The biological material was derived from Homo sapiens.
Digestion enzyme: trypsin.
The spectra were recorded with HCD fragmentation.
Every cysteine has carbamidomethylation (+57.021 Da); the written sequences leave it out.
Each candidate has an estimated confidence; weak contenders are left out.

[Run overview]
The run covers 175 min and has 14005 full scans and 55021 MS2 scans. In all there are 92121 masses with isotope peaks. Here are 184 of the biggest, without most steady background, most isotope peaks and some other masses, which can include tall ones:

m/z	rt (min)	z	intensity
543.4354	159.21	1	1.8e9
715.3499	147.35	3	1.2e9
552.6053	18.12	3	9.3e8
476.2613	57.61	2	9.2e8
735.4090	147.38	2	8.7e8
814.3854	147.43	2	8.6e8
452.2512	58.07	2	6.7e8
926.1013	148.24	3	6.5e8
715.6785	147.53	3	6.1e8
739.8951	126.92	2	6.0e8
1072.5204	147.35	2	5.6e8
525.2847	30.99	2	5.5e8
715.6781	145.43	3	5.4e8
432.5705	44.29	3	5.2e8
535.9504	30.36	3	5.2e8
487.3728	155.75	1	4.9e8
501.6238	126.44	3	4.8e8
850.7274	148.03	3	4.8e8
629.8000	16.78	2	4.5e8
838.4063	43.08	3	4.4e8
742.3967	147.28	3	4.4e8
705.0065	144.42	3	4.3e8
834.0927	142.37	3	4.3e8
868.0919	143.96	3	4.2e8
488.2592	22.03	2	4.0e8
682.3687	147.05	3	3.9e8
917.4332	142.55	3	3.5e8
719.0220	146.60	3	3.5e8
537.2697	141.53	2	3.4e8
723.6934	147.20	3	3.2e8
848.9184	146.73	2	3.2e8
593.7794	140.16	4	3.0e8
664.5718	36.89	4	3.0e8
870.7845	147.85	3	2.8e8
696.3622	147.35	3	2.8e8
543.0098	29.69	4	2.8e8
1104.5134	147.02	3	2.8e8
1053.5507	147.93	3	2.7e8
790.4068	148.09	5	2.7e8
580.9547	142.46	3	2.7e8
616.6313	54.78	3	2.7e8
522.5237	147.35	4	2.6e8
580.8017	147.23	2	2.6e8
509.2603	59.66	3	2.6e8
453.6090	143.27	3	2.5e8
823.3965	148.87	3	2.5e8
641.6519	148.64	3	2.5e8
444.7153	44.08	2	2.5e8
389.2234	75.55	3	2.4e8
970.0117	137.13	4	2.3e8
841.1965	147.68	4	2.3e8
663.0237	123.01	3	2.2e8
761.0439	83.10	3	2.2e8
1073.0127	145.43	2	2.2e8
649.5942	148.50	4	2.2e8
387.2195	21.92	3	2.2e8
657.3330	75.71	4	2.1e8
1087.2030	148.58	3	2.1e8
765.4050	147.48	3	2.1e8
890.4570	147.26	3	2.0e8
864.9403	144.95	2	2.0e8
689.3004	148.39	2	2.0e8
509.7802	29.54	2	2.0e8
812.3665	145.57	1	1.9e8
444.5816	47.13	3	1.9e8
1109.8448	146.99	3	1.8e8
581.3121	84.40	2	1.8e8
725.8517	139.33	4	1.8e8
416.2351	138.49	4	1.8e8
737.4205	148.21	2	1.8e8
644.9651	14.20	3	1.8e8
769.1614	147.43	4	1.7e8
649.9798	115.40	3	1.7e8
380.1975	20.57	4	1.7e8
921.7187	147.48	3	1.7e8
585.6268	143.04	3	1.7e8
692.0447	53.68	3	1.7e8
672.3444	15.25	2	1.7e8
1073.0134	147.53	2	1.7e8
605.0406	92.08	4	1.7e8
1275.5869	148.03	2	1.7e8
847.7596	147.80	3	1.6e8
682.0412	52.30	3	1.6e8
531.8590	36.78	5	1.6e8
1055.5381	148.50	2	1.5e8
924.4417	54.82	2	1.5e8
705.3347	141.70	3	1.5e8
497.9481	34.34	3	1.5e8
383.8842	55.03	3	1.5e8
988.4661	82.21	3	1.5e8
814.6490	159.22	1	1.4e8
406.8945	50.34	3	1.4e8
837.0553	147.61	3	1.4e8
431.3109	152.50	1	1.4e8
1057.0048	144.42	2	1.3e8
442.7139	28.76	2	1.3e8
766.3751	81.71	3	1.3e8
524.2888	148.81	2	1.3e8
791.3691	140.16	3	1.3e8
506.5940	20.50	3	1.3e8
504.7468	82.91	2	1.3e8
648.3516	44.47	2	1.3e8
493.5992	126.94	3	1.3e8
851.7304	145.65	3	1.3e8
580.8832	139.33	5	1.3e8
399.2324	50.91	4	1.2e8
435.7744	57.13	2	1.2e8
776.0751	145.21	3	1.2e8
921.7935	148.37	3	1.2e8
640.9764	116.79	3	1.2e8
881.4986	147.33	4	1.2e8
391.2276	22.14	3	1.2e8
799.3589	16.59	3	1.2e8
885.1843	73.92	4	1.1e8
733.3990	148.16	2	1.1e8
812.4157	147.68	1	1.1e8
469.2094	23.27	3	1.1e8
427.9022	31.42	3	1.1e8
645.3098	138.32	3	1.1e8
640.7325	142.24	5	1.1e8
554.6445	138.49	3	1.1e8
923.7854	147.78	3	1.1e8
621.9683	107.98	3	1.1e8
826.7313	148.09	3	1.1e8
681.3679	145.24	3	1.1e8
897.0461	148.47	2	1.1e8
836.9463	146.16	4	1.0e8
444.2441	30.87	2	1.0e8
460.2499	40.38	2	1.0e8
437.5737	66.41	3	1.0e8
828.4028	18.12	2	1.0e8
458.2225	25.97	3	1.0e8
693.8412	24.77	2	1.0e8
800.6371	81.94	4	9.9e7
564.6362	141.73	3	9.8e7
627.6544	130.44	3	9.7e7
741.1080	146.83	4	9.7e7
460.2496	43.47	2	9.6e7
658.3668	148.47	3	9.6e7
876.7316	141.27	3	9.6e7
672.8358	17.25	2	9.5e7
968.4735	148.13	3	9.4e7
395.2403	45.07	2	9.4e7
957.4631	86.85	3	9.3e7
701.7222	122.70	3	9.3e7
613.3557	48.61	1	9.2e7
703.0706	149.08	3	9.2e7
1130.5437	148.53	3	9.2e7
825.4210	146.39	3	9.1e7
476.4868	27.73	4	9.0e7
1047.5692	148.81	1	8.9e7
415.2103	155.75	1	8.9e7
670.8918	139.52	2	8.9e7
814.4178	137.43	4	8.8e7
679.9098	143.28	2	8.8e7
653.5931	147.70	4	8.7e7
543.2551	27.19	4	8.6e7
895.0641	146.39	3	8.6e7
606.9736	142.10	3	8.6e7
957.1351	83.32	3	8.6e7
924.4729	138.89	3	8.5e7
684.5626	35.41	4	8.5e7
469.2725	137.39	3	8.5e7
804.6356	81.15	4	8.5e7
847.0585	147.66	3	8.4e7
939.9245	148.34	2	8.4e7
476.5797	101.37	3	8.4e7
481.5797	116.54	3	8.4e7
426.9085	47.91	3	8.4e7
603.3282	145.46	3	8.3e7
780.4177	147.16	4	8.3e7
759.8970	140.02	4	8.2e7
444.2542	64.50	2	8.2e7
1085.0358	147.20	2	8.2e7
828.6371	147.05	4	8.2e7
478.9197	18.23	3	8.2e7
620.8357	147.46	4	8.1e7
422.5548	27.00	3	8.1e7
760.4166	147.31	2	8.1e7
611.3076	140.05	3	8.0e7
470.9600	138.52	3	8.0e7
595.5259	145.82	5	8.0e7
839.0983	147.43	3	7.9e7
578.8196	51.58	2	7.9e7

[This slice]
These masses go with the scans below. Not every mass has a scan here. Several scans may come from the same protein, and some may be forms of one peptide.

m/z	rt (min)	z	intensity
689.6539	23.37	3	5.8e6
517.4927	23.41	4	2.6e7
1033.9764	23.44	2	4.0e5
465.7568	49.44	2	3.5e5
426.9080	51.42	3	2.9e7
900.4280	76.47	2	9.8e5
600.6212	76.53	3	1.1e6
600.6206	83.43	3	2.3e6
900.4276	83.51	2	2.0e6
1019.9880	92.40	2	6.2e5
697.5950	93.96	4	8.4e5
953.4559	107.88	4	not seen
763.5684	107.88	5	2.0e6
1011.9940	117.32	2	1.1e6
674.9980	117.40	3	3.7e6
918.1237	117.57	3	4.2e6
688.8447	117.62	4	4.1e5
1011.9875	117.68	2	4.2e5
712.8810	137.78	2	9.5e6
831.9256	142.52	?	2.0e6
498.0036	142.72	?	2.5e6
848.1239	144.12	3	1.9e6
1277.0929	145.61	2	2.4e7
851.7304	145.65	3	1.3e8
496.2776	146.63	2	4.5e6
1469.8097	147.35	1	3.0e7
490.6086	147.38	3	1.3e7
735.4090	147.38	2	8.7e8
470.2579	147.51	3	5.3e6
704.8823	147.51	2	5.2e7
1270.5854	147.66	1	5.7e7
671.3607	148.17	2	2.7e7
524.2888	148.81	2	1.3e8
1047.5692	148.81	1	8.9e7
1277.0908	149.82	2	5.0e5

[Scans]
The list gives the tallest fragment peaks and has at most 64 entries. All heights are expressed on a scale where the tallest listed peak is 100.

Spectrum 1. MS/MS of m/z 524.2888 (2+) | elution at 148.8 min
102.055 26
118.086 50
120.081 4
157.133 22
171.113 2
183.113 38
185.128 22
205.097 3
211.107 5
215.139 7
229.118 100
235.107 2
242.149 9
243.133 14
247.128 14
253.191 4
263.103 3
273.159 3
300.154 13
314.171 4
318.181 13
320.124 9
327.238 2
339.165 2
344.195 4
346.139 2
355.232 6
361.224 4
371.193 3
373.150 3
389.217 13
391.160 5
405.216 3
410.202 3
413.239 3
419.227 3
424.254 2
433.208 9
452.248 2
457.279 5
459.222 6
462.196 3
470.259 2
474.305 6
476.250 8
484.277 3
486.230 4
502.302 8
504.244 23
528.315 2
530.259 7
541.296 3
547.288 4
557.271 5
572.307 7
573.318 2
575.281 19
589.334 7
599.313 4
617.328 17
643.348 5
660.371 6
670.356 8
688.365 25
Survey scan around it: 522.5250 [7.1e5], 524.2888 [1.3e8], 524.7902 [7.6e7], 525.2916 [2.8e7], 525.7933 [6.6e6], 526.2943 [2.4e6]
Explained peaks: 118.09 (y1), 247.13 (y2), 185.13 (b2), 300.15 (b3), 504.24 (b5), 617.33 (b6), 688.37 (b7), 229.12 (y2-H2O), 413.24 (y4-H2O), 486.23 (b5-H2O), 599.31 (b6-H2O), 670.36 (b7-H2O), 157.13 (a2), 476.25 (a5), 589.33 (a6), 660.37 (a7), 171.11 (internal GL), 205.10 (internal FG), 215.14 (internal IE-CO), 235.11 (internal DF-CO), 242.15 (internal GLA), 243.13 (internal IE), 263.10 (internal DF), 314.17 (internal AIE), 318.18 (internal FGL), 320.12 (internal DFG), 355.23 (internal GLAI), 389.22 (internal FGLA), 391.16 (internal ADFG), 433.21 (internal DFGL), 102.06 (imm(E)), 120.08 (imm(F))
Candidate: LADFGLAIEV, 0.99
Source protein: Calcium/calmodulin-dependent protein kinase type II subunit beta (CAMK2B, Q13554) (or a close relative)

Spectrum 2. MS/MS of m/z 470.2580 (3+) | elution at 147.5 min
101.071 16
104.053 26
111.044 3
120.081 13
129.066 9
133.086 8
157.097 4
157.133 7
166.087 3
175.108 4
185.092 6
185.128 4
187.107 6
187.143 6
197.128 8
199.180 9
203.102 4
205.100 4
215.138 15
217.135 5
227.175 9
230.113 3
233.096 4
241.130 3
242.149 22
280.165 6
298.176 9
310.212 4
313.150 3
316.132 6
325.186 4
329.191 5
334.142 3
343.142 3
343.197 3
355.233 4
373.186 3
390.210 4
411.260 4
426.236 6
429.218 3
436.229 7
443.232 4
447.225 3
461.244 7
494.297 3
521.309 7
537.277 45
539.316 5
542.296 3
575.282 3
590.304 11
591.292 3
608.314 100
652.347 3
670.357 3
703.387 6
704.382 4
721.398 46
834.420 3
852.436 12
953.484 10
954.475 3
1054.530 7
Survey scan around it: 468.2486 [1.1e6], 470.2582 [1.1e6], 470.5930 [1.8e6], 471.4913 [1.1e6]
Explained peaks: 166.09 (y1), 436.23 (y3), 537.28 (y4), 608.31 (y5), 721.40 (y6), 852.44 (y7), 953.48 (y8), 1054.53 (y9), 129.07 (b2), 242.15 (b3), 355.23 (b4), 590.30 (y5-H2O), 591.29 (y5-NH3), 703.39 (y6-H2O), 834.42 (y7-H2O), 539.32 (b6-H2O), 670.36 (b7-H2O), 101.07 (a2), 157.13 (internal AI-CO), 175.11 (internal TT-CO), 185.09 (internal TT-H2O), 185.13 (internal AI), 187.14 (internal LT-CO), 197.13 (internal LT-H2O), 199.18 (internal IL-CO), 203.10 (internal TT), 205.10 (internal TM-CO), 215.14 (internal LT), 227.18 (internal IL), 233.10 (internal TM), 316.13 (internal TTM-H2O), 329.19 (internal ATR), 334.14 (internal TTM), 443.23 (internal ATRN), 447.23 (internal LTTM), 104.05 (imm(M)), 120.08 (imm(F))
Candidate: GAILTTMLATRNF, 0.99
Source protein: Calcium/calmodulin-dependent protein kinase type II subunit beta (CAMK2B, Q13554) (or a close relative)

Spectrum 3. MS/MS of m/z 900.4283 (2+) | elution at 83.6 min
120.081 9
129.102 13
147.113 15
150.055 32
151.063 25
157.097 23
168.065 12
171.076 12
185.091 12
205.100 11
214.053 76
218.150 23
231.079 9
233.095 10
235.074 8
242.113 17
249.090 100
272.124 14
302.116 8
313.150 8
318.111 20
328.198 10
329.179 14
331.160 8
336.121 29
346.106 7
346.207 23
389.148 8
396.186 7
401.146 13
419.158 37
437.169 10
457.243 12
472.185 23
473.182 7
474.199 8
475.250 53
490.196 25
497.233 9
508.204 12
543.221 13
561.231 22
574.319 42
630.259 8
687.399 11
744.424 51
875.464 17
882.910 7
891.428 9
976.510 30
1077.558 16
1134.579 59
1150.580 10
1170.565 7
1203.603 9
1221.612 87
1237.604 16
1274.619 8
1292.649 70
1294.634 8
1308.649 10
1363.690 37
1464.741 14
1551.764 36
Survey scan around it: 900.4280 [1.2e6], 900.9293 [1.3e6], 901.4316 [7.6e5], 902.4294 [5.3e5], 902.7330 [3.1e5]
Explained peaks: 147.11 (y1), 218.15 (y2), 346.21 (y3), 475.25 (y4), 574.32 (y5), 687.40 (y6), 744.42 (y7), 875.46 (y8), 976.51 (y9), 1077.56 (y10), 1134.58 (y11), 1221.61 (y12), 1292.65 (y13), 1363.69 (y14), 1464.74 (y15), 1551.76 (y16), 249.09 (b2), 336.12 (b3), 437.17 (b4), 508.20 (b5), 129.10 (y1-H2O), 328.20 (y3-H2O), 329.18 (y3-NH3), 457.24 (y4-H2O), 1203.60 (y12-H2O), 185.09 (b2-CH4SO), 231.08 (b2-H2O), 272.12 (b3-CH4SO), 318.11 (b3-H2O), 419.16 (b4-H2O), 490.20 (b5-H2O), 561.23 (b6-H2O), 891.43 (prec-H2O²⁺), 205.10 (internal TM-CO), 233.10 (internal TM), 235.07 (internal M[+15.9949]S), 331.16 (internal STAA)
Candidate: TM[+15.9949]STAASGTTMGLVEQAK, 0.99
Source protein: Calcium/calmodulin-dependent protein kinase type II subunit beta (CAMK2B, Q13554)

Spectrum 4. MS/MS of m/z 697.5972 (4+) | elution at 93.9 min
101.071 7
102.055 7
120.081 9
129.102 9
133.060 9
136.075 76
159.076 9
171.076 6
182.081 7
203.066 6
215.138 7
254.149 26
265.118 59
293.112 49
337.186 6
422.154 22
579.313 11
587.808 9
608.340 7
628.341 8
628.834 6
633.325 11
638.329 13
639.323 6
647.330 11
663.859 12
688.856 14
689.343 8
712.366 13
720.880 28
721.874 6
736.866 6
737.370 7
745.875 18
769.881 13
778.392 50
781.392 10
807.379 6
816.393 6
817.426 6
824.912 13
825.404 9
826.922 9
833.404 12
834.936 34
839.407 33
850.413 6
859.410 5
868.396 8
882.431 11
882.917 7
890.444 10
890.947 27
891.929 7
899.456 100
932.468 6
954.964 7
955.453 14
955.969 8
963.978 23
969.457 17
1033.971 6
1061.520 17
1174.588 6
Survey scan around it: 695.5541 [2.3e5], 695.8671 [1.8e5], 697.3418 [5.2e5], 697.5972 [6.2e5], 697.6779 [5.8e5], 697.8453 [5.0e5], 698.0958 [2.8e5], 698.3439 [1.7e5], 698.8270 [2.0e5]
Explained peaks: 932.47 (y8), 1061.52 (y9), 1174.59 (y10), 587.81 (y10²⁺), 638.33 (y11²⁺), 688.86 (y12²⁺), 745.88 (y13²⁺), 781.39 (y14²⁺), 824.91 (y15²⁺), 882.43 (y16²⁺), 969.46 (y18²⁺), 1033.97 (y19²⁺), 839.41 (y24³⁺), 159.08 (b2), 608.34 (b7), 129.10 (y1-H2O), 736.87 (y13-H2O²⁺), 737.37 (y13-NH3²⁺), 816.39 (y15-NH3²⁺), 254.15 (b3-H2O), 337.19 (internal PPAA), 579.31 (internal PPAALE), 102.06 (imm(E))
Candidate: GTLPPAALESSDSANTTIEDEDAKARK, 0.99
Source protein: a variant or close relative of Calcium/calmodulin-dependent protein kinase type II subunit beta (CAMK2B, Q13554)

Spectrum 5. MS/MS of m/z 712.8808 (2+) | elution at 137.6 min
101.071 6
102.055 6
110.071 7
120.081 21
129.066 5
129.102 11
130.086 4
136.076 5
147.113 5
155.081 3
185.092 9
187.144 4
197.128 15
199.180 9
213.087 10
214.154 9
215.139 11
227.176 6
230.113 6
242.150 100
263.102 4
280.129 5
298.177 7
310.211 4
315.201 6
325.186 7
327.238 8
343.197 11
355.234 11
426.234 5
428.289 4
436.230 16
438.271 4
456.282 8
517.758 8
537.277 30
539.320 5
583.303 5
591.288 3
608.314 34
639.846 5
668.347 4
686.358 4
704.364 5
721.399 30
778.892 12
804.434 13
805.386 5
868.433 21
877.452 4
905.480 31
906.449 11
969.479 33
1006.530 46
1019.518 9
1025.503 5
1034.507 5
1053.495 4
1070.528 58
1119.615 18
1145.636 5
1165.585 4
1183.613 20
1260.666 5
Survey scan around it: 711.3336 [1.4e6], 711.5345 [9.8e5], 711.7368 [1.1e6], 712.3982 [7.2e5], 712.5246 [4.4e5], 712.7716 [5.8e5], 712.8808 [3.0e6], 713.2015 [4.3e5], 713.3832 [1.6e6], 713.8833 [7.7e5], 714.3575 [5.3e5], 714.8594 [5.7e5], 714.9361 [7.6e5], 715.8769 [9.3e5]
Against scan 2, the neutral mass is about 15.99 Da heavier. Recurring here: scan 2's b2, b3, b4, y3, y4, y5 and y6. Moved by the same mass: scan 2's y7 to 868.43, y8 to 969.48, y9 to 1070.53.
Explained peaks: 280.13 (y2), 436.23 (y3), 537.28 (y4), 608.31 (y5), 721.40 (y6), 868.43 (y7), 969.48 (y8), 1070.53 (y9), 1183.61 (y10), 129.07 (b2), 242.15 (b3), 355.23 (b4), 456.28 (b5), 704.36 (b7), 1145.64 (b11), 263.10 (y2-NH3), 591.29 (y5-NH3), 804.43 (y7-CH4SO), 905.48 (y8-CH4SO), 1006.53 (y9-CH4SO), 1053.50 (y9-NH3), 1119.62 (y10-CH4SO), 583.30 (y10-H2O²⁺), 639.85 (y11-H2O²⁺), 438.27 (b5-H2O), 539.32 (b6-H2O), 686.36 (b7-H2O), 101.07 (a2), 214.15 (a3), 327.24 (a4), 428.29 (a5), 187.14 (internal LT-CO), 197.13 (internal LT-H2O), 199.18 (internal IL-CO), 215.14 (internal LT), 227.18 (internal IL), 120.08 (imm(F))
Candidate: GAILTTM[+15.9949]LATRNF, 0.99
Source protein: Calcium/calmodulin-dependent protein kinase type II subunit beta (CAMK2B, Q13554) (or a close relative)

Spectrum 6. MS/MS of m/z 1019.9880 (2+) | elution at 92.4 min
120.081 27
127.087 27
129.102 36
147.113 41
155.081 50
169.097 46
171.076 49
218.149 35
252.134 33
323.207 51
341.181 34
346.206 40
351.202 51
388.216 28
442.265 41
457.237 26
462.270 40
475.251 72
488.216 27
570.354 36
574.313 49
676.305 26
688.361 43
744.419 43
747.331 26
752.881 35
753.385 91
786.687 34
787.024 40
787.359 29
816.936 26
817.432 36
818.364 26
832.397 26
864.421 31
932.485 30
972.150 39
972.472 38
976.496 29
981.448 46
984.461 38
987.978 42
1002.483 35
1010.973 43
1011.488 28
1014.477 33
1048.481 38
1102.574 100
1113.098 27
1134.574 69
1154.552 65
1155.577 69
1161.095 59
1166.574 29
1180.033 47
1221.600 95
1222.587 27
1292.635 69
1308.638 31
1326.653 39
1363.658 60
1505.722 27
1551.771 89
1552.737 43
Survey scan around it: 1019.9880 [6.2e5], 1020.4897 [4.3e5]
Relative to scan 3, this peptide measures about 239.12 Da heavier. The peaks in common include scan 3's y4, y5, y7, y9, y11, y12, y13 and y16. Moved by the same mass: that scan's b2 to 488.22 (b5 here), b5 to 747.33 (b8 here).
Explained peaks: 147.11 (y1), 218.15 (y2), 346.21 (y3), 475.25 (y4), 574.31 (y5), 744.42 (y7), 976.50 (y9), 1134.57 (y11), 1221.60 (y12), 1292.64 (y13), 1363.66 (y14), 1551.77 (y16), 984.46 (y20²⁺), 169.10 (b2), 341.18 (b4), 488.22 (b5), 676.31 (b7), 747.33 (b8), 818.36 (b9), 129.10 (y1-H2O), 457.24 (y4-H2O), 1010.97 (prec-H2O²⁺), 1011.49 (prec-NH3²⁺)
Candidate: APATM[+15.9949]STAASGTTMGLVEQAK, 0.99
Source protein: Calcium/calmodulin-dependent protein kinase type II subunit beta (CAMK2B, Q13554)

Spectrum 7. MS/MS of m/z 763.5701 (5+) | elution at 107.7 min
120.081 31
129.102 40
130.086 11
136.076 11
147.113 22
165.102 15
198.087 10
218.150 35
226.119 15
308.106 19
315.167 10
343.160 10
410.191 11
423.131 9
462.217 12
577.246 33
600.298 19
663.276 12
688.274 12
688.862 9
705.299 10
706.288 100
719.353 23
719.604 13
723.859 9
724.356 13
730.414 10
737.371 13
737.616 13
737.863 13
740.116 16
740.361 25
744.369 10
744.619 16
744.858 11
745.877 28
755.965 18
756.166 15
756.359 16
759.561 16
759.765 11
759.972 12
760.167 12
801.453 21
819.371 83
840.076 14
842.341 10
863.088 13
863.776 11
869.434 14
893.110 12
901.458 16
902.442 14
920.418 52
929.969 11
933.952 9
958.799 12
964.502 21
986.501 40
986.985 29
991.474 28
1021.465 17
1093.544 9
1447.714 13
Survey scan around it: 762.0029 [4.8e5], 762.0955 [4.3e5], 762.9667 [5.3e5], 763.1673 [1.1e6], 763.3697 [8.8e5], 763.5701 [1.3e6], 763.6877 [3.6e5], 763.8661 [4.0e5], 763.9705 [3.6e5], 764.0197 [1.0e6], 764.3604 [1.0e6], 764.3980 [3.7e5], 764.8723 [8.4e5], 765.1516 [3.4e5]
Explained peaks: 147.11 (y1), 218.15 (y2), 462.22 (y4), 577.25 (y5), 706.29 (y6), 819.37 (y7), 410.19 (y7²⁺), 920.42 (y8), 1021.47 (y9), 343.16 (b4), 600.30 (b6), 688.86 (b13²⁺), 745.88 (b14²⁺), 901.46 (b17²⁺), 929.97 (b18²⁺), 986.50 (b19²⁺), 840.08 (b24³⁺), 129.10 (y1-H2O), 130.09 (y1-NH3), 315.17 (y3-H2O), 688.27 (y6-H2O), 737.37 (b14-NH3²⁺), 759.56 (prec-NH3⁵⁺), 226.12 (internal PQ), 759.77 (prec-NH3⁵⁺ isotope), 759.97 (prec-NH3⁵⁺ 2nd isotope), 760.17 (prec-NH3⁵⁺ 3rd isotope)
Candidate: ADGVKEPQTTVIHNPVDGIKESSDSANTTIEDEDAK as its M+3 isotope, 0.85; alternatively anything else, 0.15
Source protein: a variant or close relative of Calcium/calmodulin-dependent protein kinase type II subunit beta (CAMK2B, Q13554)

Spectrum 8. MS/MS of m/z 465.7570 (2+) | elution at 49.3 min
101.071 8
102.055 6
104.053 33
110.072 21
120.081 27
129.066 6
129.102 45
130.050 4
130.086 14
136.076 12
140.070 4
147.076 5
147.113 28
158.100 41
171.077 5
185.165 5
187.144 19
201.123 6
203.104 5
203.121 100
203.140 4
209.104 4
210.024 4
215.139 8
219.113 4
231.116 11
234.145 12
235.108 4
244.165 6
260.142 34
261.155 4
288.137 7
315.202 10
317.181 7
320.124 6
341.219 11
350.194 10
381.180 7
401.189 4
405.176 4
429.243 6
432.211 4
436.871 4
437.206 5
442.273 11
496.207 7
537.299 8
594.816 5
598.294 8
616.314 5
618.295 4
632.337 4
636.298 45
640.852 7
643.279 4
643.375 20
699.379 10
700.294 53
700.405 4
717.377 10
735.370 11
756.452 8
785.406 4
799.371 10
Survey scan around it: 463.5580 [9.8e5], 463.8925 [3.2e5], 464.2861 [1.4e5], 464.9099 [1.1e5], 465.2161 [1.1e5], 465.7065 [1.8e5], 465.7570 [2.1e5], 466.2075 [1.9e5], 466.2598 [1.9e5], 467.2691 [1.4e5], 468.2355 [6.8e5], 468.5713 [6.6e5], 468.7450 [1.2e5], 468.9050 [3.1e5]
Explained peaks: 147.11 (y1), 315.20 (y3), 429.24 (y4), 643.38 (y6), 756.45 (y7), 288.14 (b2), 616.31 (b5), 129.10 (y1-H2O), 130.09 (y1-NH3), 201.12 (y2-NH3), 598.29 (b5-H2O), 260.14 (a2), 104.05 (imm(M))
Candidate: [+43.0058]-MLTINPAK, 0.90
Source protein: Calcium/calmodulin-dependent protein kinase type II subunit beta (CAMK2B, Q13554) (or a close relative)

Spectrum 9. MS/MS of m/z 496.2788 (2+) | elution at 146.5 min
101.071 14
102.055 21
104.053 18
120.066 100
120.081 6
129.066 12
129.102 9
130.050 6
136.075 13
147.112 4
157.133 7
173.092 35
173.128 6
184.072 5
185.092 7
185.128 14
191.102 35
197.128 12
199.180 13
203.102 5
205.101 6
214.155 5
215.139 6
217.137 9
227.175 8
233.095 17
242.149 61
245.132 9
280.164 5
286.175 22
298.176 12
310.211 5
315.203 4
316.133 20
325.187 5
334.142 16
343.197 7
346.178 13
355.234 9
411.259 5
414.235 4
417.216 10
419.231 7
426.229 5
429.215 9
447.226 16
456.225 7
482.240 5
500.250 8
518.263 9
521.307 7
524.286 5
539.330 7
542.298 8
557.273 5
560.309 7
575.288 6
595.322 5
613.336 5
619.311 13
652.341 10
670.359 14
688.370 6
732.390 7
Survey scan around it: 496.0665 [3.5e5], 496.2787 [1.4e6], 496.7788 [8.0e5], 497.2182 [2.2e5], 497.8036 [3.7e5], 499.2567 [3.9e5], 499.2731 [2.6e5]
Compared with scan 2, the neutral mass is about 417.21 Da lighter. The peaks in common include that scan's b2, b3 and b4. Shifted by that mass: that scan's y4 to 120.07 (y1 here), y5 to 191.10 (y2 here).
Explained peaks: 120.07 (y1), 191.10 (y2), 129.07 (b2), 242.15 (b3), 355.23 (b4), 688.37 (b7), 102.06 (y1-H2O), 173.09 (y2-H2O), 286.18 (y3-H2O), 417.22 (y4-H2O), 518.26 (y5-H2O), 619.31 (y6-H2O), 732.39 (y7-H2O), 670.36 (b7-H2O), 101.07 (a2), 214.16 (a3), 157.13 (internal AI-CO), 185.09 (internal TT-H2O), 185.13 (internal AI), 197.13 (internal LT-H2O), 199.18 (internal IL-CO), 203.10 (internal TT), 205.10 (internal TM-CO), 215.14 (internal LT), 217.14 (internal ML-CO), 227.18 (internal IL), 233.10 (internal TM), 245.13 (internal ML), 316.13 (internal TTM-H2O), 334.14 (internal TTM), 346.18 (internal TML), 447.23 (internal LTTM), 104.05 (imm(M))
Candidate: GAILTTMLAT, 0.99
Source protein: Calcium/calmodulin-dependent protein kinase type II subunit beta (CAMK2B, Q13554) (or a close relative)

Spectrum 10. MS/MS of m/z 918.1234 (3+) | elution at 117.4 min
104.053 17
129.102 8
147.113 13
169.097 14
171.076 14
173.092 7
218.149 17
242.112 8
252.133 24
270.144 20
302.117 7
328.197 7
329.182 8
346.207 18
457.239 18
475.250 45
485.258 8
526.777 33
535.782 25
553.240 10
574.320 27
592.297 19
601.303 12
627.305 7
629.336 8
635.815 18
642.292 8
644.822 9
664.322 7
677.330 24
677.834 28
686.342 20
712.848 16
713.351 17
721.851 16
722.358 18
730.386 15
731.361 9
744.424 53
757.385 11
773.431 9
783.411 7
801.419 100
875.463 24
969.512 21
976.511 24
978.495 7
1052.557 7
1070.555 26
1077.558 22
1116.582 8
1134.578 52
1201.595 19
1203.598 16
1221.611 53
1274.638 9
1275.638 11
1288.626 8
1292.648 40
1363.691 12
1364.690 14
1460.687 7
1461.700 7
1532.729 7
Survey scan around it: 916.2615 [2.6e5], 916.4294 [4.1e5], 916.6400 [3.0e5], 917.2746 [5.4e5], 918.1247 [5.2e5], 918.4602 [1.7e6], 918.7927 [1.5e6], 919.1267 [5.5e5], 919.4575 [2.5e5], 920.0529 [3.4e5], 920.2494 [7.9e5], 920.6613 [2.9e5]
Relative to scan 6, this peptide measures about 713.39 Da heavier. Recurring here: scan 6's y3, y4, y5, y7, y9, y11, y12 and y13. Moved by the same mass: that scan's b5 to 1201.60 (b12 here).
Explained peaks: 147.11 (y1), 218.15 (y2), 346.21 (y3), 475.25 (y4), 574.32 (y5), 744.42 (y7), 875.46 (y8), 976.51 (y9), 1077.56 (y10), 1134.58 (y11), 1221.61 (y12), 1292.65 (y13), 1363.69 (y14), 629.34 (b6), 730.39 (b7), 801.42 (b8), 969.51 (b10), 485.26 (b10²⁺), 1070.56 (b11), 535.78 (b11²⁺), 1201.60 (b12), 601.30 (b12²⁺), 1288.63 (b13), 644.82 (b13²⁺), 129.10 (y1-H2O), 328.20 (y3-H2O), 329.18 (y3-NH3), 457.24 (y4-H2O), 1203.60 (y12-H2O), 1274.64 (y13-H2O), 169.10 (b2-H2O), 713.35 (b7-NH3), 783.41 (b8-H2O), 526.78 (b11-H2O²⁺), 592.30 (b12-H2O²⁺), 635.82 (b13-H2O²⁺), 686.34 (b14-H2O²⁺), 721.85 (b15-H2O²⁺), 173.09 (internal TA), 252.13 (internal TAP-H2O), 270.14 (internal TAP), 104.05 (imm(M)), 722.36 (b15-H2O²⁺ isotope), 1275.64 (y13-H2O isotope), 1364.69 (y14 isotope)
Candidate: SVGRQTTAPATMSTAASGTTMGLVEQAK, 0.99
Source protein: Calcium/calmodulin-dependent protein kinase type II subunit beta (CAMK2B, Q13554)

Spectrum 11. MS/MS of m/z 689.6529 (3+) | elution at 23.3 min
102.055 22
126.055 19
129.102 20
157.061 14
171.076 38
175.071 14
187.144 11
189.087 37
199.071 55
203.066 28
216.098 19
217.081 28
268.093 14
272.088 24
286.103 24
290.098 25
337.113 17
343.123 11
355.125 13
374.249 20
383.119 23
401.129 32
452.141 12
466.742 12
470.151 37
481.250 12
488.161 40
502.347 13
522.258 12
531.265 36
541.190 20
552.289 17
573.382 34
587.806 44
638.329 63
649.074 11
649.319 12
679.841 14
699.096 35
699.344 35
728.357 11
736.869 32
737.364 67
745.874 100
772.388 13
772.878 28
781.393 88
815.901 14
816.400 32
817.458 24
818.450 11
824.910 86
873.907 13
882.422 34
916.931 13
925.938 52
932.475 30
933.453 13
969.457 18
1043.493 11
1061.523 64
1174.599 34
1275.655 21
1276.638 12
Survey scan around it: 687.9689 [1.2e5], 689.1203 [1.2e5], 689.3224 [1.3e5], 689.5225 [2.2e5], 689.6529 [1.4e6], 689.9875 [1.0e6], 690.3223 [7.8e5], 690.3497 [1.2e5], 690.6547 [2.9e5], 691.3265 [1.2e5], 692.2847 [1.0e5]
Compared with scan 4, the neutral mass is about 720.42 Da lighter. Shared peaks include that scan's y10, y10²⁺, y11²⁺, y13²⁺, y14²⁺, y15²⁺, y16²⁺ and y18²⁺.
Explained peaks: 374.25 (y3), 502.35 (y4), 573.38 (y5), 817.46 (y7), 932.48 (y8), 466.74 (y8²⁺), 1061.52 (y9), 531.27 (y9²⁺), 1174.60 (y10), 587.81 (y10²⁺), 1275.66 (y11), 638.33 (y11²⁺), 745.87 (y13²⁺), 781.39 (y14²⁺), 824.91 (y15²⁺), 882.42 (y16²⁺), 925.94 (y17²⁺), 969.46 (y18²⁺), 217.08 (b2), 129.10 (y1-H2O), 522.26 (y9-H2O²⁺), 679.84 (y12-H2O²⁺), 736.87 (y13-H2O²⁺), 737.36 (y13-NH3²⁺), 772.39 (y14-H2O²⁺), 772.88 (y14-NH3²⁺), 815.90 (y15-H2O²⁺), 816.40 (y15-NH3²⁺), 873.91 (y16-NH3²⁺), 916.93 (y17-H2O²⁺), 199.07 (b2-H2O), 286.10 (b3-H2O), 401.13 (b4-H2O), 488.16 (b5-H2O), 102.06 (a1), 189.09 (a2), 157.06 (internal SS-H2O), 175.07 (internal SS), 203.07 (internal SD), 216.10 (internal NT), 272.09 (internal SSD-H2O), 290.10 (internal SSD)
Candidate: ESSDSANTTIEDEDAKARK, 0.99
Source protein: a variant or close relative of Calcium/calmodulin-dependent protein kinase type II subunit beta (CAMK2B, Q13554)

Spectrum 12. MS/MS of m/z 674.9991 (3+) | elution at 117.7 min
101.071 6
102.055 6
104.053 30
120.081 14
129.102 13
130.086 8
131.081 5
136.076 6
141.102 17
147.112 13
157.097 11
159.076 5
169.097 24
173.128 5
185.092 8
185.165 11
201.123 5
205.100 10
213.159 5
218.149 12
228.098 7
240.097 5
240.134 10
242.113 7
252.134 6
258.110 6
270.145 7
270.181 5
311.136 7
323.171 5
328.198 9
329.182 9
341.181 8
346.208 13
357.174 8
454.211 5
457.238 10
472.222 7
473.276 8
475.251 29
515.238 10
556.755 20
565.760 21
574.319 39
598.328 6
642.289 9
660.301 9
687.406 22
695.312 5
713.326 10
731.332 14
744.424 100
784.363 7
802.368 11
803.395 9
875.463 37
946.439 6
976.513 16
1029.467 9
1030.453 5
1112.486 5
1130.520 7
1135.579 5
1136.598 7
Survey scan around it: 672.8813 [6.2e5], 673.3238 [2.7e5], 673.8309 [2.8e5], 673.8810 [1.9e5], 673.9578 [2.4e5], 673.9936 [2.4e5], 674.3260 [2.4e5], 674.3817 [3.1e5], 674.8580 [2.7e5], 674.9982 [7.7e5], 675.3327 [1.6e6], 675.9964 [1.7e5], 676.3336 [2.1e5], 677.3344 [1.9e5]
Against scan 6, this peptide measures about 15.99 Da lighter. Recurring here: that scan's b4, y1, y2, y3, y4, y5, y7 and y9. Shifted by that mass: scan 6's b5 to 472.22, b8 to 731.33, b9 to 802.37.
Explained peaks: 147.11 (y1), 218.15 (y2), 346.21 (y3), 475.25 (y4), 574.32 (y5), 687.41 (y6), 744.42 (y7), 875.46 (y8), 976.51 (y9), 169.10 (b2), 240.13 (b3), 341.18 (b4), 472.22 (b5), 660.30 (b7), 731.33 (b8), 802.37 (b9), 129.10 (y1-H2O), 130.09 (y1-NH3), 201.12 (y2-NH3), 328.20 (y3-H2O), 329.18 (y3-NH3), 457.24 (y4-H2O), 323.17 (b4-H2O), 454.21 (b5-H2O), 642.29 (b7-H2O), 713.33 (b8-H2O), 784.36 (b9-H2O), 1029.47 (b12-H2O), 1130.52 (b13-H2O), 141.10 (a2), 131.08 (internal AS-CO), 159.08 (internal AS), 185.17 (internal LV-CO), 213.16 (internal LV), 240.10 (internal EQ-H2O), 252.13 (internal PAT-H2O), 258.11 (internal EQ), 270.15 (internal PAT), 270.18 (internal GLV), 357.17 (internal VEQ), 101.07 (imm(Q)), 102.06 (imm(E)), 104.05 (imm(M))
Candidate: APATMSTAASGTTMGLVEQAK, 0.99
Source protein: Calcium/calmodulin-dependent protein kinase type II subunit beta (CAMK2B, Q13554)

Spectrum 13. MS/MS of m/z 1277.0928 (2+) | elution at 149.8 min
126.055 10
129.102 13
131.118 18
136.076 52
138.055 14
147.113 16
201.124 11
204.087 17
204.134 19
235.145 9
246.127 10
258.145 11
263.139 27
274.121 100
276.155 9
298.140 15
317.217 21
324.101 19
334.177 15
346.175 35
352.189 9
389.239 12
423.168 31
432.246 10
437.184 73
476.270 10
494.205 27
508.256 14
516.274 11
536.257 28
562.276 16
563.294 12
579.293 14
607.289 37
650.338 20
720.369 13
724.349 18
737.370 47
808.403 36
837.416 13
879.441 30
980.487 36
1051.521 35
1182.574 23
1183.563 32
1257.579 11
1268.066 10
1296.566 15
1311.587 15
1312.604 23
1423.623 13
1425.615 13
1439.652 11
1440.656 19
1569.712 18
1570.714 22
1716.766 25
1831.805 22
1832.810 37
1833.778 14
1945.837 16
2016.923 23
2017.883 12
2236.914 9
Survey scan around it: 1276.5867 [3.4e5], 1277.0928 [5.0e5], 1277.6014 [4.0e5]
Explained peaks: 147.11 (y1), 204.13 (y2), 317.22 (y3), 432.25 (y4), 724.35 (y6), 1257.58 (y10), 516.27 (b5), 1296.57 (b11), 1425.62 (b12), 1716.77 (b14), 129.10 (y1-H2O), 298.14 (b3-H2O), 1570.71 (b13-H2O), 1268.07 (prec-H2O²⁺), 136.08 (imm(Y))
Candidate: [+42.0106]-ATTVTCTRFTDEYQLYEDIGK, 0.90
Source protein: Calcium/calmodulin-dependent protein kinase type II subunit beta (CAMK2B, Q13554)
Probably co-isolated: LCYVALDFEQEMATAASSSSLEK/2 at m/z 1275.59, with 274.12 (b2), 276.16 (y2), 389.24 (y3), 437.18 (b3), 476.27 (y4), 536.26 (b4), 607.29 (b5), 650.34 (y6), 720.37 (b6), 737.37 (y7), 808.40 (y8), 879.44 (y9), 980.49 (y10), 1051.52 (y11)

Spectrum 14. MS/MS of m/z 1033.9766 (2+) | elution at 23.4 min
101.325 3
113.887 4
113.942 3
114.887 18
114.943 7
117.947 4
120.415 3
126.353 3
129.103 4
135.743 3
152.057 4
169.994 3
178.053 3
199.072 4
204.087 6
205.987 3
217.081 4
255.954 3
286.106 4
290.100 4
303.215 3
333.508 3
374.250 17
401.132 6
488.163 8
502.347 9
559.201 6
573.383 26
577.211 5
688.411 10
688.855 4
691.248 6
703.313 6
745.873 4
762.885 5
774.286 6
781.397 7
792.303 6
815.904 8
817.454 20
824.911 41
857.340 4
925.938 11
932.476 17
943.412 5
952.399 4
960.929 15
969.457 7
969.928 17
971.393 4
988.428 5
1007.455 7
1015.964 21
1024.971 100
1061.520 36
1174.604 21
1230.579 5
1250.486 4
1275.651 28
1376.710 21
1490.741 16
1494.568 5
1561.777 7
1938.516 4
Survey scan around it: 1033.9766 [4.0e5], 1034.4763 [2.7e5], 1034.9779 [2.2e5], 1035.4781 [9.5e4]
The same neutral mass as scan 11, in a different charge state and at about the same time. The peaks in common include scan 11's y9, y10, y11, y13²⁺, y14²⁺, y15²⁺, y17²⁺ and y18²⁺.
Explained peaks: 303.22 (y2), 374.25 (y3), 502.35 (y4), 573.38 (y5), 688.41 (y6), 817.45 (y7), 932.48 (y8), 1061.52 (y9), 1174.60 (y10), 1275.65 (y11), 1376.71 (y12), 688.86 (y12²⁺), 1490.74 (y13), 745.87 (y13²⁺), 1561.78 (y14), 781.40 (y14²⁺), 824.91 (y15²⁺), 925.94 (y17²⁺), 969.46 (y18²⁺), 217.08 (b2), 577.21 (b6), 691.25 (b7), 792.30 (b8), 1250.49 (b12), 1494.57 (b14), 960.93 (b18²⁺), 129.10 (y1-H2O), 815.90 (y15-H2O²⁺), 199.07 (b2-H2O), 286.11 (b3-H2O), 401.13 (b4-H2O), 488.16 (b5-H2O), 559.20 (b6-H2O), 774.29 (b8-H2O), 988.43 (b10-H2O), 952.40 (b18-NH3²⁺), 1024.97 (prec-H2O²⁺), 290.10 (internal SSD)
Candidate: ESSDSANTTIEDEDAKARK, 0.99
Source protein: a variant or close relative of Calcium/calmodulin-dependent protein kinase type II subunit beta (CAMK2B, Q13554)

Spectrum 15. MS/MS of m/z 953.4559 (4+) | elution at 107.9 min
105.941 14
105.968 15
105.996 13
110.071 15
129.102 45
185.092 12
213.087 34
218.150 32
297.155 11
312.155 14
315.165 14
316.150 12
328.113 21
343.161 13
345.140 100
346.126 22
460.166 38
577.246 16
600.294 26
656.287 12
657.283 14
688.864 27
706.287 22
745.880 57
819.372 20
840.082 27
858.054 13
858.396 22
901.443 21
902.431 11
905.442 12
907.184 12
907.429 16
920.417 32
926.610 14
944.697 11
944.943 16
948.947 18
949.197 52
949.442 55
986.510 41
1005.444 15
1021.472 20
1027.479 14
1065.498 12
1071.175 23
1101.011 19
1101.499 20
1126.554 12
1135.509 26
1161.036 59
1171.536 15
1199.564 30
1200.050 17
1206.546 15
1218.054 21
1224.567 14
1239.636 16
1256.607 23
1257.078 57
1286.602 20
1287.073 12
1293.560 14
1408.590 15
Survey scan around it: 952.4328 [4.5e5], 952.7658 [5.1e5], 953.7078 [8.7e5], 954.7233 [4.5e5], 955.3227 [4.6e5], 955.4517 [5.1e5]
Explained peaks: 218.15 (y2), 577.25 (y5), 706.29 (y6), 819.37 (y7), 920.42 (y8), 1021.47 (y9), 1135.51 (y10), 1206.55 (y11), 1293.56 (y12), 1408.59 (y13), 1005.44 (y19²⁺), 1161.04 (y22²⁺), 1218.05 (y23²⁺), 1286.60 (y24²⁺), 858.05 (y24³⁺), 1071.18 (y30³⁺), 343.16 (b4), 600.29 (b6), 1126.55 (b11), 1239.64 (b12), 688.86 (b13²⁺), 745.88 (b14²⁺), 901.44 (b17²⁺), 986.51 (b19²⁺), 840.08 (b24³⁺), 129.10 (y1-H2O), 315.17 (y3-H2O), 316.15 (y3-NH3), 345.14 (y6-NH3²⁺), 948.95 (prec-H2O⁴⁺), 949.20 (prec-NH3⁴⁺), 312.16 (internal PVD), 110.07 (imm(H)), 858.40 (y24³⁺ isotope), 949.44 (prec-NH3⁴⁺ isotope)
Candidate: ADGVKEPQTTVIHNPVDGIKESSDSANTTIEDEDAK, 0.99
Source protein: a variant or close relative of Calcium/calmodulin-dependent protein kinase type II subunit beta (CAMK2B, Q13554)

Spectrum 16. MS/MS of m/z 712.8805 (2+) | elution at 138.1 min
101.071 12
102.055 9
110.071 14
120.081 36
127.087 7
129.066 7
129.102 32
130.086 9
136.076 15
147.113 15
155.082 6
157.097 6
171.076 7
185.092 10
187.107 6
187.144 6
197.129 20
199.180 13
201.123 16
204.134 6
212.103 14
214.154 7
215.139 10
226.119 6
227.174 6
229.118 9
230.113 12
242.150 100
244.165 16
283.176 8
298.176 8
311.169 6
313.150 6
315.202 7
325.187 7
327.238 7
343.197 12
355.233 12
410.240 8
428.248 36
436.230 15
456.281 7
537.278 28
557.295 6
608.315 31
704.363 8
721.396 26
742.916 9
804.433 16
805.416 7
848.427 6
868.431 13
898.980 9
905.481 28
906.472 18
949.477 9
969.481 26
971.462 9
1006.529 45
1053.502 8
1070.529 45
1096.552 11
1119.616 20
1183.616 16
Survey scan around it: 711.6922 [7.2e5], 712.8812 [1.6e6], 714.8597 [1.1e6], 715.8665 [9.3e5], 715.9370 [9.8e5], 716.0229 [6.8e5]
The same precursor as scan 5. Shared peaks include scan 5's y3, y4, y5, y6, y7, y8, y9 and y10.
Explained peaks: 436.23 (y3), 537.28 (y4), 608.32 (y5), 721.40 (y6), 868.43 (y7), 969.48 (y8), 1070.53 (y9), 1183.62 (y10), 129.07 (b2), 242.15 (b3), 355.23 (b4), 456.28 (b5), 704.36 (b7), 804.43 (y7-CH4SO), 905.48 (y8-CH4SO), 1006.53 (y9-CH4SO), 1053.50 (y9-NH3), 1119.62 (y10-CH4SO), 101.07 (a2), 214.15 (a3), 327.24 (a4), 187.14 (internal LT-CO), 197.13 (internal LT-H2O), 199.18 (internal IL-CO), 215.14 (internal LT), 227.17 (internal IL), 120.08 (imm(F))
Candidate: GAILTTM[+15.9949]LATRNF, 0.99
Source protein: Calcium/calmodulin-dependent protein kinase type II subunit beta (CAMK2B, Q13554) (or a close relative)

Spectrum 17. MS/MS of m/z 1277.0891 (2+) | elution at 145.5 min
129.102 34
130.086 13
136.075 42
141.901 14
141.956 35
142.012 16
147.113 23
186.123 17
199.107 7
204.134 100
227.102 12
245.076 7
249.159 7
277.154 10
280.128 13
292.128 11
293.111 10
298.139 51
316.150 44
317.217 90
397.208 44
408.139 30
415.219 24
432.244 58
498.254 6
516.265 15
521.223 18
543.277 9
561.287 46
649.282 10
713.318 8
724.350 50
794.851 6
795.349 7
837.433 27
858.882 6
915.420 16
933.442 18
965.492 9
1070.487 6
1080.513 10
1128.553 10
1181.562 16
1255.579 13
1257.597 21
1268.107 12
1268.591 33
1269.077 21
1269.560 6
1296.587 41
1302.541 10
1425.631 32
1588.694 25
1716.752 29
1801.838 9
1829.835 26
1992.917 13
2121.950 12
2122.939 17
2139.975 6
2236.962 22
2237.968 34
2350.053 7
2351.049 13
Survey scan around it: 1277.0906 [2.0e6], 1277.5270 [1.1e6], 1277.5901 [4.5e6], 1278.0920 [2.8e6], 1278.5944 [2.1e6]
The same precursor as scan 13, but 4 min earlier. Shared peaks include that scan's b12, b14, y1, y2, y3, y4, y6 and y10.
Explained peaks: 147.11 (y1), 204.13 (y2), 317.22 (y3), 432.24 (y4), 561.29 (y5), 724.35 (y6), 837.43 (y7), 965.49 (y8), 1128.55 (y9), 1257.60 (y10), 316.15 (b3), 415.22 (b4), 516.27 (b5), 933.44 (b8), 1080.51 (b9), 1181.56 (b10), 1296.59 (b11), 1425.63 (b12), 713.32 (b12²⁺), 1588.69 (b13), 794.85 (b13²⁺), 1716.75 (b14), 858.88 (b14²⁺), 1829.84 (b15), 915.42 (b15²⁺), 2121.95 (b17), 2236.96 (b18), 2350.05 (b19), 129.10 (y1-H2O), 130.09 (y1-NH3), 186.12 (y2-H2O), 543.28 (y5-H2O), 298.14 (b3-H2O), 397.21 (b4-H2O), 498.25 (b5-H2O), 1268.59 (a11), 1801.84 (a15), 245.08 (internal DE), 249.16 (internal LY-CO), 277.15 (internal LY), 292.13 (internal YQ), 293.11 (internal EY), 408.14 (internal DEY), 521.22 (internal LYED), 136.08 (imm(Y)), 795.35 (b13²⁺ isotope), 2122.94 (b17 isotope), 2237.97 (b18 isotope), 2351.05 (b19 isotope)
Candidate: [+42.0106]-ATTVTCTRFTDEYQLYEDIGK, 0.99
Source protein: Calcium/calmodulin-dependent protein kinase type II subunit beta (CAMK2B, Q13554)

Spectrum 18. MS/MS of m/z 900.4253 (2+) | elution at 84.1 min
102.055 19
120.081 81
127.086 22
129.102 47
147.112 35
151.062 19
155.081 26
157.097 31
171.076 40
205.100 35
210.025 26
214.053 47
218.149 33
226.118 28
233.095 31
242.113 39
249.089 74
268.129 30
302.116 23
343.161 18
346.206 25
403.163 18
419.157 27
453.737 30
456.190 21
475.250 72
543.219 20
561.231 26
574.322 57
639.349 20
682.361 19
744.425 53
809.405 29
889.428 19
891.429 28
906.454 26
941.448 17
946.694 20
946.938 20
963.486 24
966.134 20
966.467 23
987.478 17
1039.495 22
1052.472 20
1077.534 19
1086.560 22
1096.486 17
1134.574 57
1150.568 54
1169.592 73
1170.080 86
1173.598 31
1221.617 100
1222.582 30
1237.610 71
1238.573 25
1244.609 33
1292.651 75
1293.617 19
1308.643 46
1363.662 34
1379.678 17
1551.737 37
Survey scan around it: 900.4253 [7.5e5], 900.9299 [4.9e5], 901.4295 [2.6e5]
The same precursor as scan 3. A modification may sit on another residue here, which would move the fragments between the two sites. The peaks in common include that scan's y1, y2, y3, y4, y5 and y7.
Explained peaks: 147.11 (y1), 218.15 (y2), 346.21 (y3), 475.25 (y4), 574.32 (y5), 744.43 (y7), 1150.57 (y11), 1237.61 (y12), 1308.64 (y13), 1379.68 (y14), 233.10 (b2), 129.10 (y1-H2O), 302.12 (b3-H2O), 403.16 (b4-H2O), 205.10 (a2), 891.43 (prec-H2O²⁺), 102.06 (imm(E))
Candidate: TMSTAASGTTM[+15.9949]GLVEQAK, 0.98
Source protein: Calcium/calmodulin-dependent protein kinase type II subunit beta (CAMK2B, Q13554)

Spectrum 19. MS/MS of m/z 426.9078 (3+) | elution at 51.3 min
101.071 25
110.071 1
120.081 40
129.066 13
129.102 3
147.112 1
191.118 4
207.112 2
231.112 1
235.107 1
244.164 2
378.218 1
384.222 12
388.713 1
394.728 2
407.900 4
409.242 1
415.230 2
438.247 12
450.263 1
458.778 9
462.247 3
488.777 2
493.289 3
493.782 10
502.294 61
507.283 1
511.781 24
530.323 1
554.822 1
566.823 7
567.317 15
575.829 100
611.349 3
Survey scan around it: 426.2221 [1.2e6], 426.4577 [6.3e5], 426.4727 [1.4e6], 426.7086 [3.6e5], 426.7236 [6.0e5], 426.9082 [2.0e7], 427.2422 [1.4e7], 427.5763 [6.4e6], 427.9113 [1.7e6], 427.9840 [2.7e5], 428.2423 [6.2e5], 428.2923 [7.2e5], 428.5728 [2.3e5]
Explained peaks: 147.11 (y1), 409.24 (y6²⁺), 458.78 (y7²⁺), 502.29 (y8²⁺), 575.83 (y9²⁺), 384.22 (y9³⁺), 611.35 (y10²⁺), 407.90 (y10³⁺), 129.07 (b2), 129.10 (y1-H2O), 450.26 (y7-NH3²⁺), 493.29 (y8-H2O²⁺), 493.78 (y8-NH3²⁺), 566.82 (y9-H2O²⁺), 567.32 (y9-NH3²⁺), 101.07 (a2), 207.11 (internal FS-CO), 235.11 (internal FS), 120.08 (imm(F))
Candidate: GAFSVVRRCVK, 0.99
Source protein: Calcium/calmodulin-dependent protein kinase type II subunit beta (CAMK2B, Q13554) (or a close relative)

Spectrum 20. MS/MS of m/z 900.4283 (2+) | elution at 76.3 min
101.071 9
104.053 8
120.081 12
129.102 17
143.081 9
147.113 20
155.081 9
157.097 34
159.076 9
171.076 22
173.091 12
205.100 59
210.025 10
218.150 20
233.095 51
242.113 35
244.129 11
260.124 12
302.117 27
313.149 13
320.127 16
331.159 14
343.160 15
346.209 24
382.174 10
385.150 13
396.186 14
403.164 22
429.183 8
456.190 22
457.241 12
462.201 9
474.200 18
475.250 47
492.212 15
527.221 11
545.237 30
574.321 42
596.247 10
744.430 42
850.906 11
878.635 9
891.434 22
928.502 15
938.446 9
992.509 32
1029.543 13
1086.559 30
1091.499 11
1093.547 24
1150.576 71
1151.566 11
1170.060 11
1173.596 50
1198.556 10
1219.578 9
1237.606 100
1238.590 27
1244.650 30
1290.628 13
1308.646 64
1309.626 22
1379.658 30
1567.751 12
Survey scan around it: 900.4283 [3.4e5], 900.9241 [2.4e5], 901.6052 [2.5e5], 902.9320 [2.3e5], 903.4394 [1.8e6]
The same precursor as scan 3, but 7 min earlier. A modification may sit on another residue here, which would move the fragments between the two sites. Shared peaks include that scan's y1, y2, y3, y4, y5 and y7.
Explained peaks: 147.11 (y1), 218.15 (y2), 346.21 (y3), 475.25 (y4), 574.32 (y5), 744.43 (y7), 992.51 (y9), 1093.55 (y10), 1150.58 (y11), 1237.61 (y12), 1308.65 (y13), 1567.75 (y16), 233.10 (b2), 320.13 (b3), 492.21 (b5), 129.10 (y1-H2O), 457.24 (y4-H2O), 928.50 (y9-CH4SO), 1244.65 (y13-CH4SO), 1290.63 (y13-H2O), 302.12 (b3-H2O), 403.16 (b4-H2O), 474.20 (b5-H2O), 545.24 (b6-H2O), 205.10 (a2), 143.08 (internal AA), 155.08 (internal TA-H2O), 159.08 (internal AS), 173.09 (internal TA), 242.11 (internal STA-H2O), 244.13 (internal TAA), 260.12 (internal STA), 331.16 (internal STAA), 101.07 (imm(Q)), 104.05 (imm(M))
Candidate: TMSTAASGTTM[+15.9949]GLVEQAK, 0.99
Source protein: Calcium/calmodulin-dependent protein kinase type II subunit beta (CAMK2B, Q13554)

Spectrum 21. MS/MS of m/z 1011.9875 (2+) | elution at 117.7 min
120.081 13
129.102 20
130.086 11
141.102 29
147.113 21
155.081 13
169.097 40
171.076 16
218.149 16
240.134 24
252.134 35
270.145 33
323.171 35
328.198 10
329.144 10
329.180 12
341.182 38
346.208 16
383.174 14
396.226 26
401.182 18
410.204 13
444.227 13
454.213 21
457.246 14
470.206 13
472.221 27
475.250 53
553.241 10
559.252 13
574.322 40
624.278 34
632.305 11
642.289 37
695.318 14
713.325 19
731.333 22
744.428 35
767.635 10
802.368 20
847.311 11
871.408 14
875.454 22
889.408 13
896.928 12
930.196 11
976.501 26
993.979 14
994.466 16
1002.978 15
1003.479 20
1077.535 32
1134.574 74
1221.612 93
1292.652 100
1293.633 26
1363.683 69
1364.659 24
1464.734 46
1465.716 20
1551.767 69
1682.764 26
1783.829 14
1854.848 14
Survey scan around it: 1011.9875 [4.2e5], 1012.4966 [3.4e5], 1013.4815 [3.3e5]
The same neutral mass as scan 12, at another charge and at about the same time. Shared peaks include that scan's y1, y2, y3, y4, y5, y7, y8 and y9.
Explained peaks: 147.11 (y1), 218.15 (y2), 346.21 (y3), 475.25 (y4), 574.32 (y5), 744.43 (y7), 875.45 (y8), 976.50 (y9), 1134.57 (y11), 1221.61 (y12), 1292.65 (y13), 1363.68 (y14), 1464.73 (y15), 1551.77 (y16), 1783.83 (y18), 169.10 (b2), 240.13 (b3), 341.18 (b4), 472.22 (b5), 559.25 (b6), 731.33 (b8), 802.37 (b9), 889.41 (b10), 129.10 (y1-H2O), 130.09 (y1-NH3), 328.20 (y3-H2O), 329.18 (y3-NH3), 457.25 (y4-H2O), 323.17 (b4-H2O), 454.21 (b5-H2O), 642.29 (b7-H2O), 713.33 (b8-H2O), 871.41 (b10-H2O), 141.10 (a2), 444.23 (a5), 1002.98 (prec-H2O²⁺), 1003.48 (prec-NH3²⁺), 252.13 (internal PAT-H2O), 270.15 (internal PAT), 329.14 (internal EQA), 401.18 (internal PATM)
Candidate: APATMSTAASGTTMGLVEQAK, 0.90
Source protein: Calcium/calmodulin-dependent protein kinase type II subunit beta (CAMK2B, Q13554)

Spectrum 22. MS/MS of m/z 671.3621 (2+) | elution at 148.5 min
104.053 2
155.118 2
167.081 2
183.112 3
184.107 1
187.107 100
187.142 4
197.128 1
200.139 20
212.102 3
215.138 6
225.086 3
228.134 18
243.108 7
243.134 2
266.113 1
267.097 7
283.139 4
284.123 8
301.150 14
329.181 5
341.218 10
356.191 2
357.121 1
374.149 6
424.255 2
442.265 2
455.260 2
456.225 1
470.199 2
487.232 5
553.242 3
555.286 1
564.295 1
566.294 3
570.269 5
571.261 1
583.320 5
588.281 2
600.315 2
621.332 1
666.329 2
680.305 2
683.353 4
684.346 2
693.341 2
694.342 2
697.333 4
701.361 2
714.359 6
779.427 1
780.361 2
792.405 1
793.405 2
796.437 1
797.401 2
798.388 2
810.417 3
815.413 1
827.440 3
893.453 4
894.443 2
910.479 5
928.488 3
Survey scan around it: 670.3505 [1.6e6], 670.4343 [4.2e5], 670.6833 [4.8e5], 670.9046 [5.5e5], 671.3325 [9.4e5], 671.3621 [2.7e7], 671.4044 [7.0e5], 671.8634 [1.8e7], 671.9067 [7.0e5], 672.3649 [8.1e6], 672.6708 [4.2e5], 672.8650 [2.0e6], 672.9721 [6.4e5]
Explained peaks: 187.11 (y2), 301.15 (y3), 228.13 (b2), 341.22 (b3), 455.26 (b4), 583.32 (b5), 714.36 (b6), 827.44 (b7), 928.49 (b8), 283.14 (y3-H2O), 284.12 (y3-NH3), 566.29 (b5-NH3), 697.33 (b6-NH3), 810.42 (b7-NH3), 910.48 (b8-H2O), 200.14 (a2), 184.11 (internal NP-CO), 187.14 (internal LT-CO), 197.13 (internal LT-H2O), 212.10 (internal NP), 215.14 (internal LT), 243.11 (internal NQ), 329.18 (internal TIN), 356.19 (internal INQ), 374.15 (internal NQM), 442.27 (internal LTIN), 487.23 (internal INQM), 104.05 (imm(M))
Candidate: NLINQMLTINPA, 0.99
Source protein: Calcium/calmodulin-dependent protein kinase type II subunit beta (CAMK2B, Q13554) (or a close relative)

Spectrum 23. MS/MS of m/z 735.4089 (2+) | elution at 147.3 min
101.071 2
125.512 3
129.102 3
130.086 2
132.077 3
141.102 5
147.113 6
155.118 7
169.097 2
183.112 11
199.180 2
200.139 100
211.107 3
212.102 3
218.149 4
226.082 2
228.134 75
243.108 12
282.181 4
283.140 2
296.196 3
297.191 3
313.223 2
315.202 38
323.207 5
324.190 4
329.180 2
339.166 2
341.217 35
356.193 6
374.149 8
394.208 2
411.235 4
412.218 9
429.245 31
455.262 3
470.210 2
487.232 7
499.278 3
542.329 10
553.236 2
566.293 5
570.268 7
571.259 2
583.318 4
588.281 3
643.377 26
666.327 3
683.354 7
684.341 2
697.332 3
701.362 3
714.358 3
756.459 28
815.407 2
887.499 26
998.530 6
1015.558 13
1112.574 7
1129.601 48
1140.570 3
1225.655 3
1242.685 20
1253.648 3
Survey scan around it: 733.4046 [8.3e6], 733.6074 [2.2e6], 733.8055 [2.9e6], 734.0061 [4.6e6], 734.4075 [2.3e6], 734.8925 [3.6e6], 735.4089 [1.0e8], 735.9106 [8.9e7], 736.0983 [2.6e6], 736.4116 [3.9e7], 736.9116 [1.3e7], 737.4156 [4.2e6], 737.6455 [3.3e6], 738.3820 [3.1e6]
Compared with scan 22, the neutral mass is about 128.09 Da heavier. The peaks in common include scan 22's b2, b3, b4, b5 and b6. Moved by the same mass: that scan's y2 to 315.20 (y3 here), y3 to 429.25 (y4 here).
Explained peaks: 147.11 (y1), 218.15 (y2), 315.20 (y3), 429.25 (y4), 542.33 (y5), 643.38 (y6), 756.46 (y7), 887.50 (y8), 1015.56 (y9), 1129.60 (y10), 1242.69 (y11), 228.13 (b2), 341.22 (b3), 455.26 (b4), 583.32 (b5), 714.36 (b6), 129.10 (y1-H2O), 130.09 (y1-NH3), 297.19 (y3-H2O), 411.24 (y4-H2O), 412.22 (y4-NH3), 998.53 (y9-NH3), 499.28 (y9-H2O²⁺), 1112.57 (y10-NH3), 1225.66 (y11-NH3), 211.11 (b2-NH3), 323.21 (b3-H2O), 324.19 (b3-NH3), 566.29 (b5-NH3), 697.33 (b6-NH3), 200.14 (a2), 313.22 (a3), 141.10 (internal PA-CO), 169.10 (internal PA), 212.10 (internal NP), 243.11 (internal NQ), 283.14 (internal NPA), 329.18 (internal TIN), 356.19 (internal INQ), 374.15 (internal NQM), 487.23 (internal INQM), 101.07 (imm(Q))
Candidate: NLINQMLTINPAK, 0.99
Source protein: Calcium/calmodulin-dependent protein kinase type II subunit beta (CAMK2B, Q13554) (or a close relative)

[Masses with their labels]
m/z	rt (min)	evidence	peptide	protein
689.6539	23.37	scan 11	ESSDSANTTIEDEDAKARK	a variant or close relative of CAMK2B
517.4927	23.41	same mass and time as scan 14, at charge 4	ESSDSANTTIEDEDAKARK	a variant or close relative of CAMK2B
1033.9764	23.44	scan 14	ESSDSANTTIEDEDAKARK	a variant or close relative of CAMK2B
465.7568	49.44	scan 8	[+43.0058]-MLTINPAK	CAMK2B (or a close relative)
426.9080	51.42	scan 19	GAFSVVRRCVK	CAMK2B (or a close relative)
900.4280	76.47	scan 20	TMSTAASGTTM[+15.9949]GLVEQAK	CAMK2B
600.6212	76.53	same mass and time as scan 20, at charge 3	TMSTAASGTTM[+15.9949]GLVEQAK	CAMK2B
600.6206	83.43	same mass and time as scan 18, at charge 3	TMSTAASGTTM[+15.9949]GLVEQAK	CAMK2B
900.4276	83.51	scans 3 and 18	TM[+15.9949]STAASGTTMGLVEQAK	CAMK2B
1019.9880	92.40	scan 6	APATM[+15.9949]STAASGTTMGLVEQAK	CAMK2B
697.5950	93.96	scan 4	GTLPPAALESSDSANTTIEDEDAKARK	a variant or close relative of CAMK2B
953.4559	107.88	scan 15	ADGVKEPQTTVIHNPVDGIKESSDSANTTIEDEDAK	a variant or close relative of CAMK2B
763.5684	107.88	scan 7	ADGVKEPQTTVIHNPVDGIKESSDSANTTIEDEDAK as its M+3 isotope	a variant or close relative of CAMK2B
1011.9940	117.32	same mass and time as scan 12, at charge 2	APATMSTAASGTTMGLVEQAK	CAMK2B
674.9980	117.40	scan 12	APATMSTAASGTTMGLVEQAK	CAMK2B
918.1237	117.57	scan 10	SVGRQTTAPATMSTAASGTTMGLVEQAK	CAMK2B
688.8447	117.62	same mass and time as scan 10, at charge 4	SVGRQTTAPATMSTAASGTTMGLVEQAK	CAMK2B
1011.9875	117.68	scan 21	APATMSTAASGTTMGLVEQAK	CAMK2B
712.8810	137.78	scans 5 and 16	GAILTTM[+15.9949]LATRNF	CAMK2B (or a close relative)
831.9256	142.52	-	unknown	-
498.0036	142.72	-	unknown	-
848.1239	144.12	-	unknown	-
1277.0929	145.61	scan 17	[+42.0106]-ATTVTCTRFTDEYQLYEDIGK	CAMK2B
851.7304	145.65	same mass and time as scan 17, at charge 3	[+42.0106]-ATTVTCTRFTDEYQLYEDIGK	CAMK2B
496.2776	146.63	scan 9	GAILTTMLAT	CAMK2B (or a close relative)
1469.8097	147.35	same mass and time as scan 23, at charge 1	NLINQMLTINPAK	CAMK2B (or a close relative)
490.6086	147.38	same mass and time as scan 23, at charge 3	NLINQMLTINPAK	CAMK2B (or a close relative)
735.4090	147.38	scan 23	NLINQMLTINPAK	CAMK2B (or a close relative)
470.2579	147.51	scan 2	GAILTTMLATRNF	CAMK2B (or a close relative)
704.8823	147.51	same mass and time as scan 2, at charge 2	GAILTTMLATRNF	CAMK2B (or a close relative)
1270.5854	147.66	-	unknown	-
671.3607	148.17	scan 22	NLINQMLTINPA	CAMK2B (or a close relative)
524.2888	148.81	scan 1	LADFGLAIEV	CAMK2B (or a close relative)
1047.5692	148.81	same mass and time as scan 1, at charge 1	LADFGLAIEV	CAMK2B (or a close relative)
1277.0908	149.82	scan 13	[+42.0106]-ATTVTCTRFTDEYQLYEDIGK	CAMK2B

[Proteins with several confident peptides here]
- Scans 1, 2, 3, 4, 5, 6, 7, 8, 9, 10, 11, 12, 13, 14, 15, 16, 17, 18, 19, 20, 21, 22 and 23: 14 peptides of Calcium/calmodulin-dependent protein kinase type II subunit beta (CAMK2B, Q13554) or of its close relatives.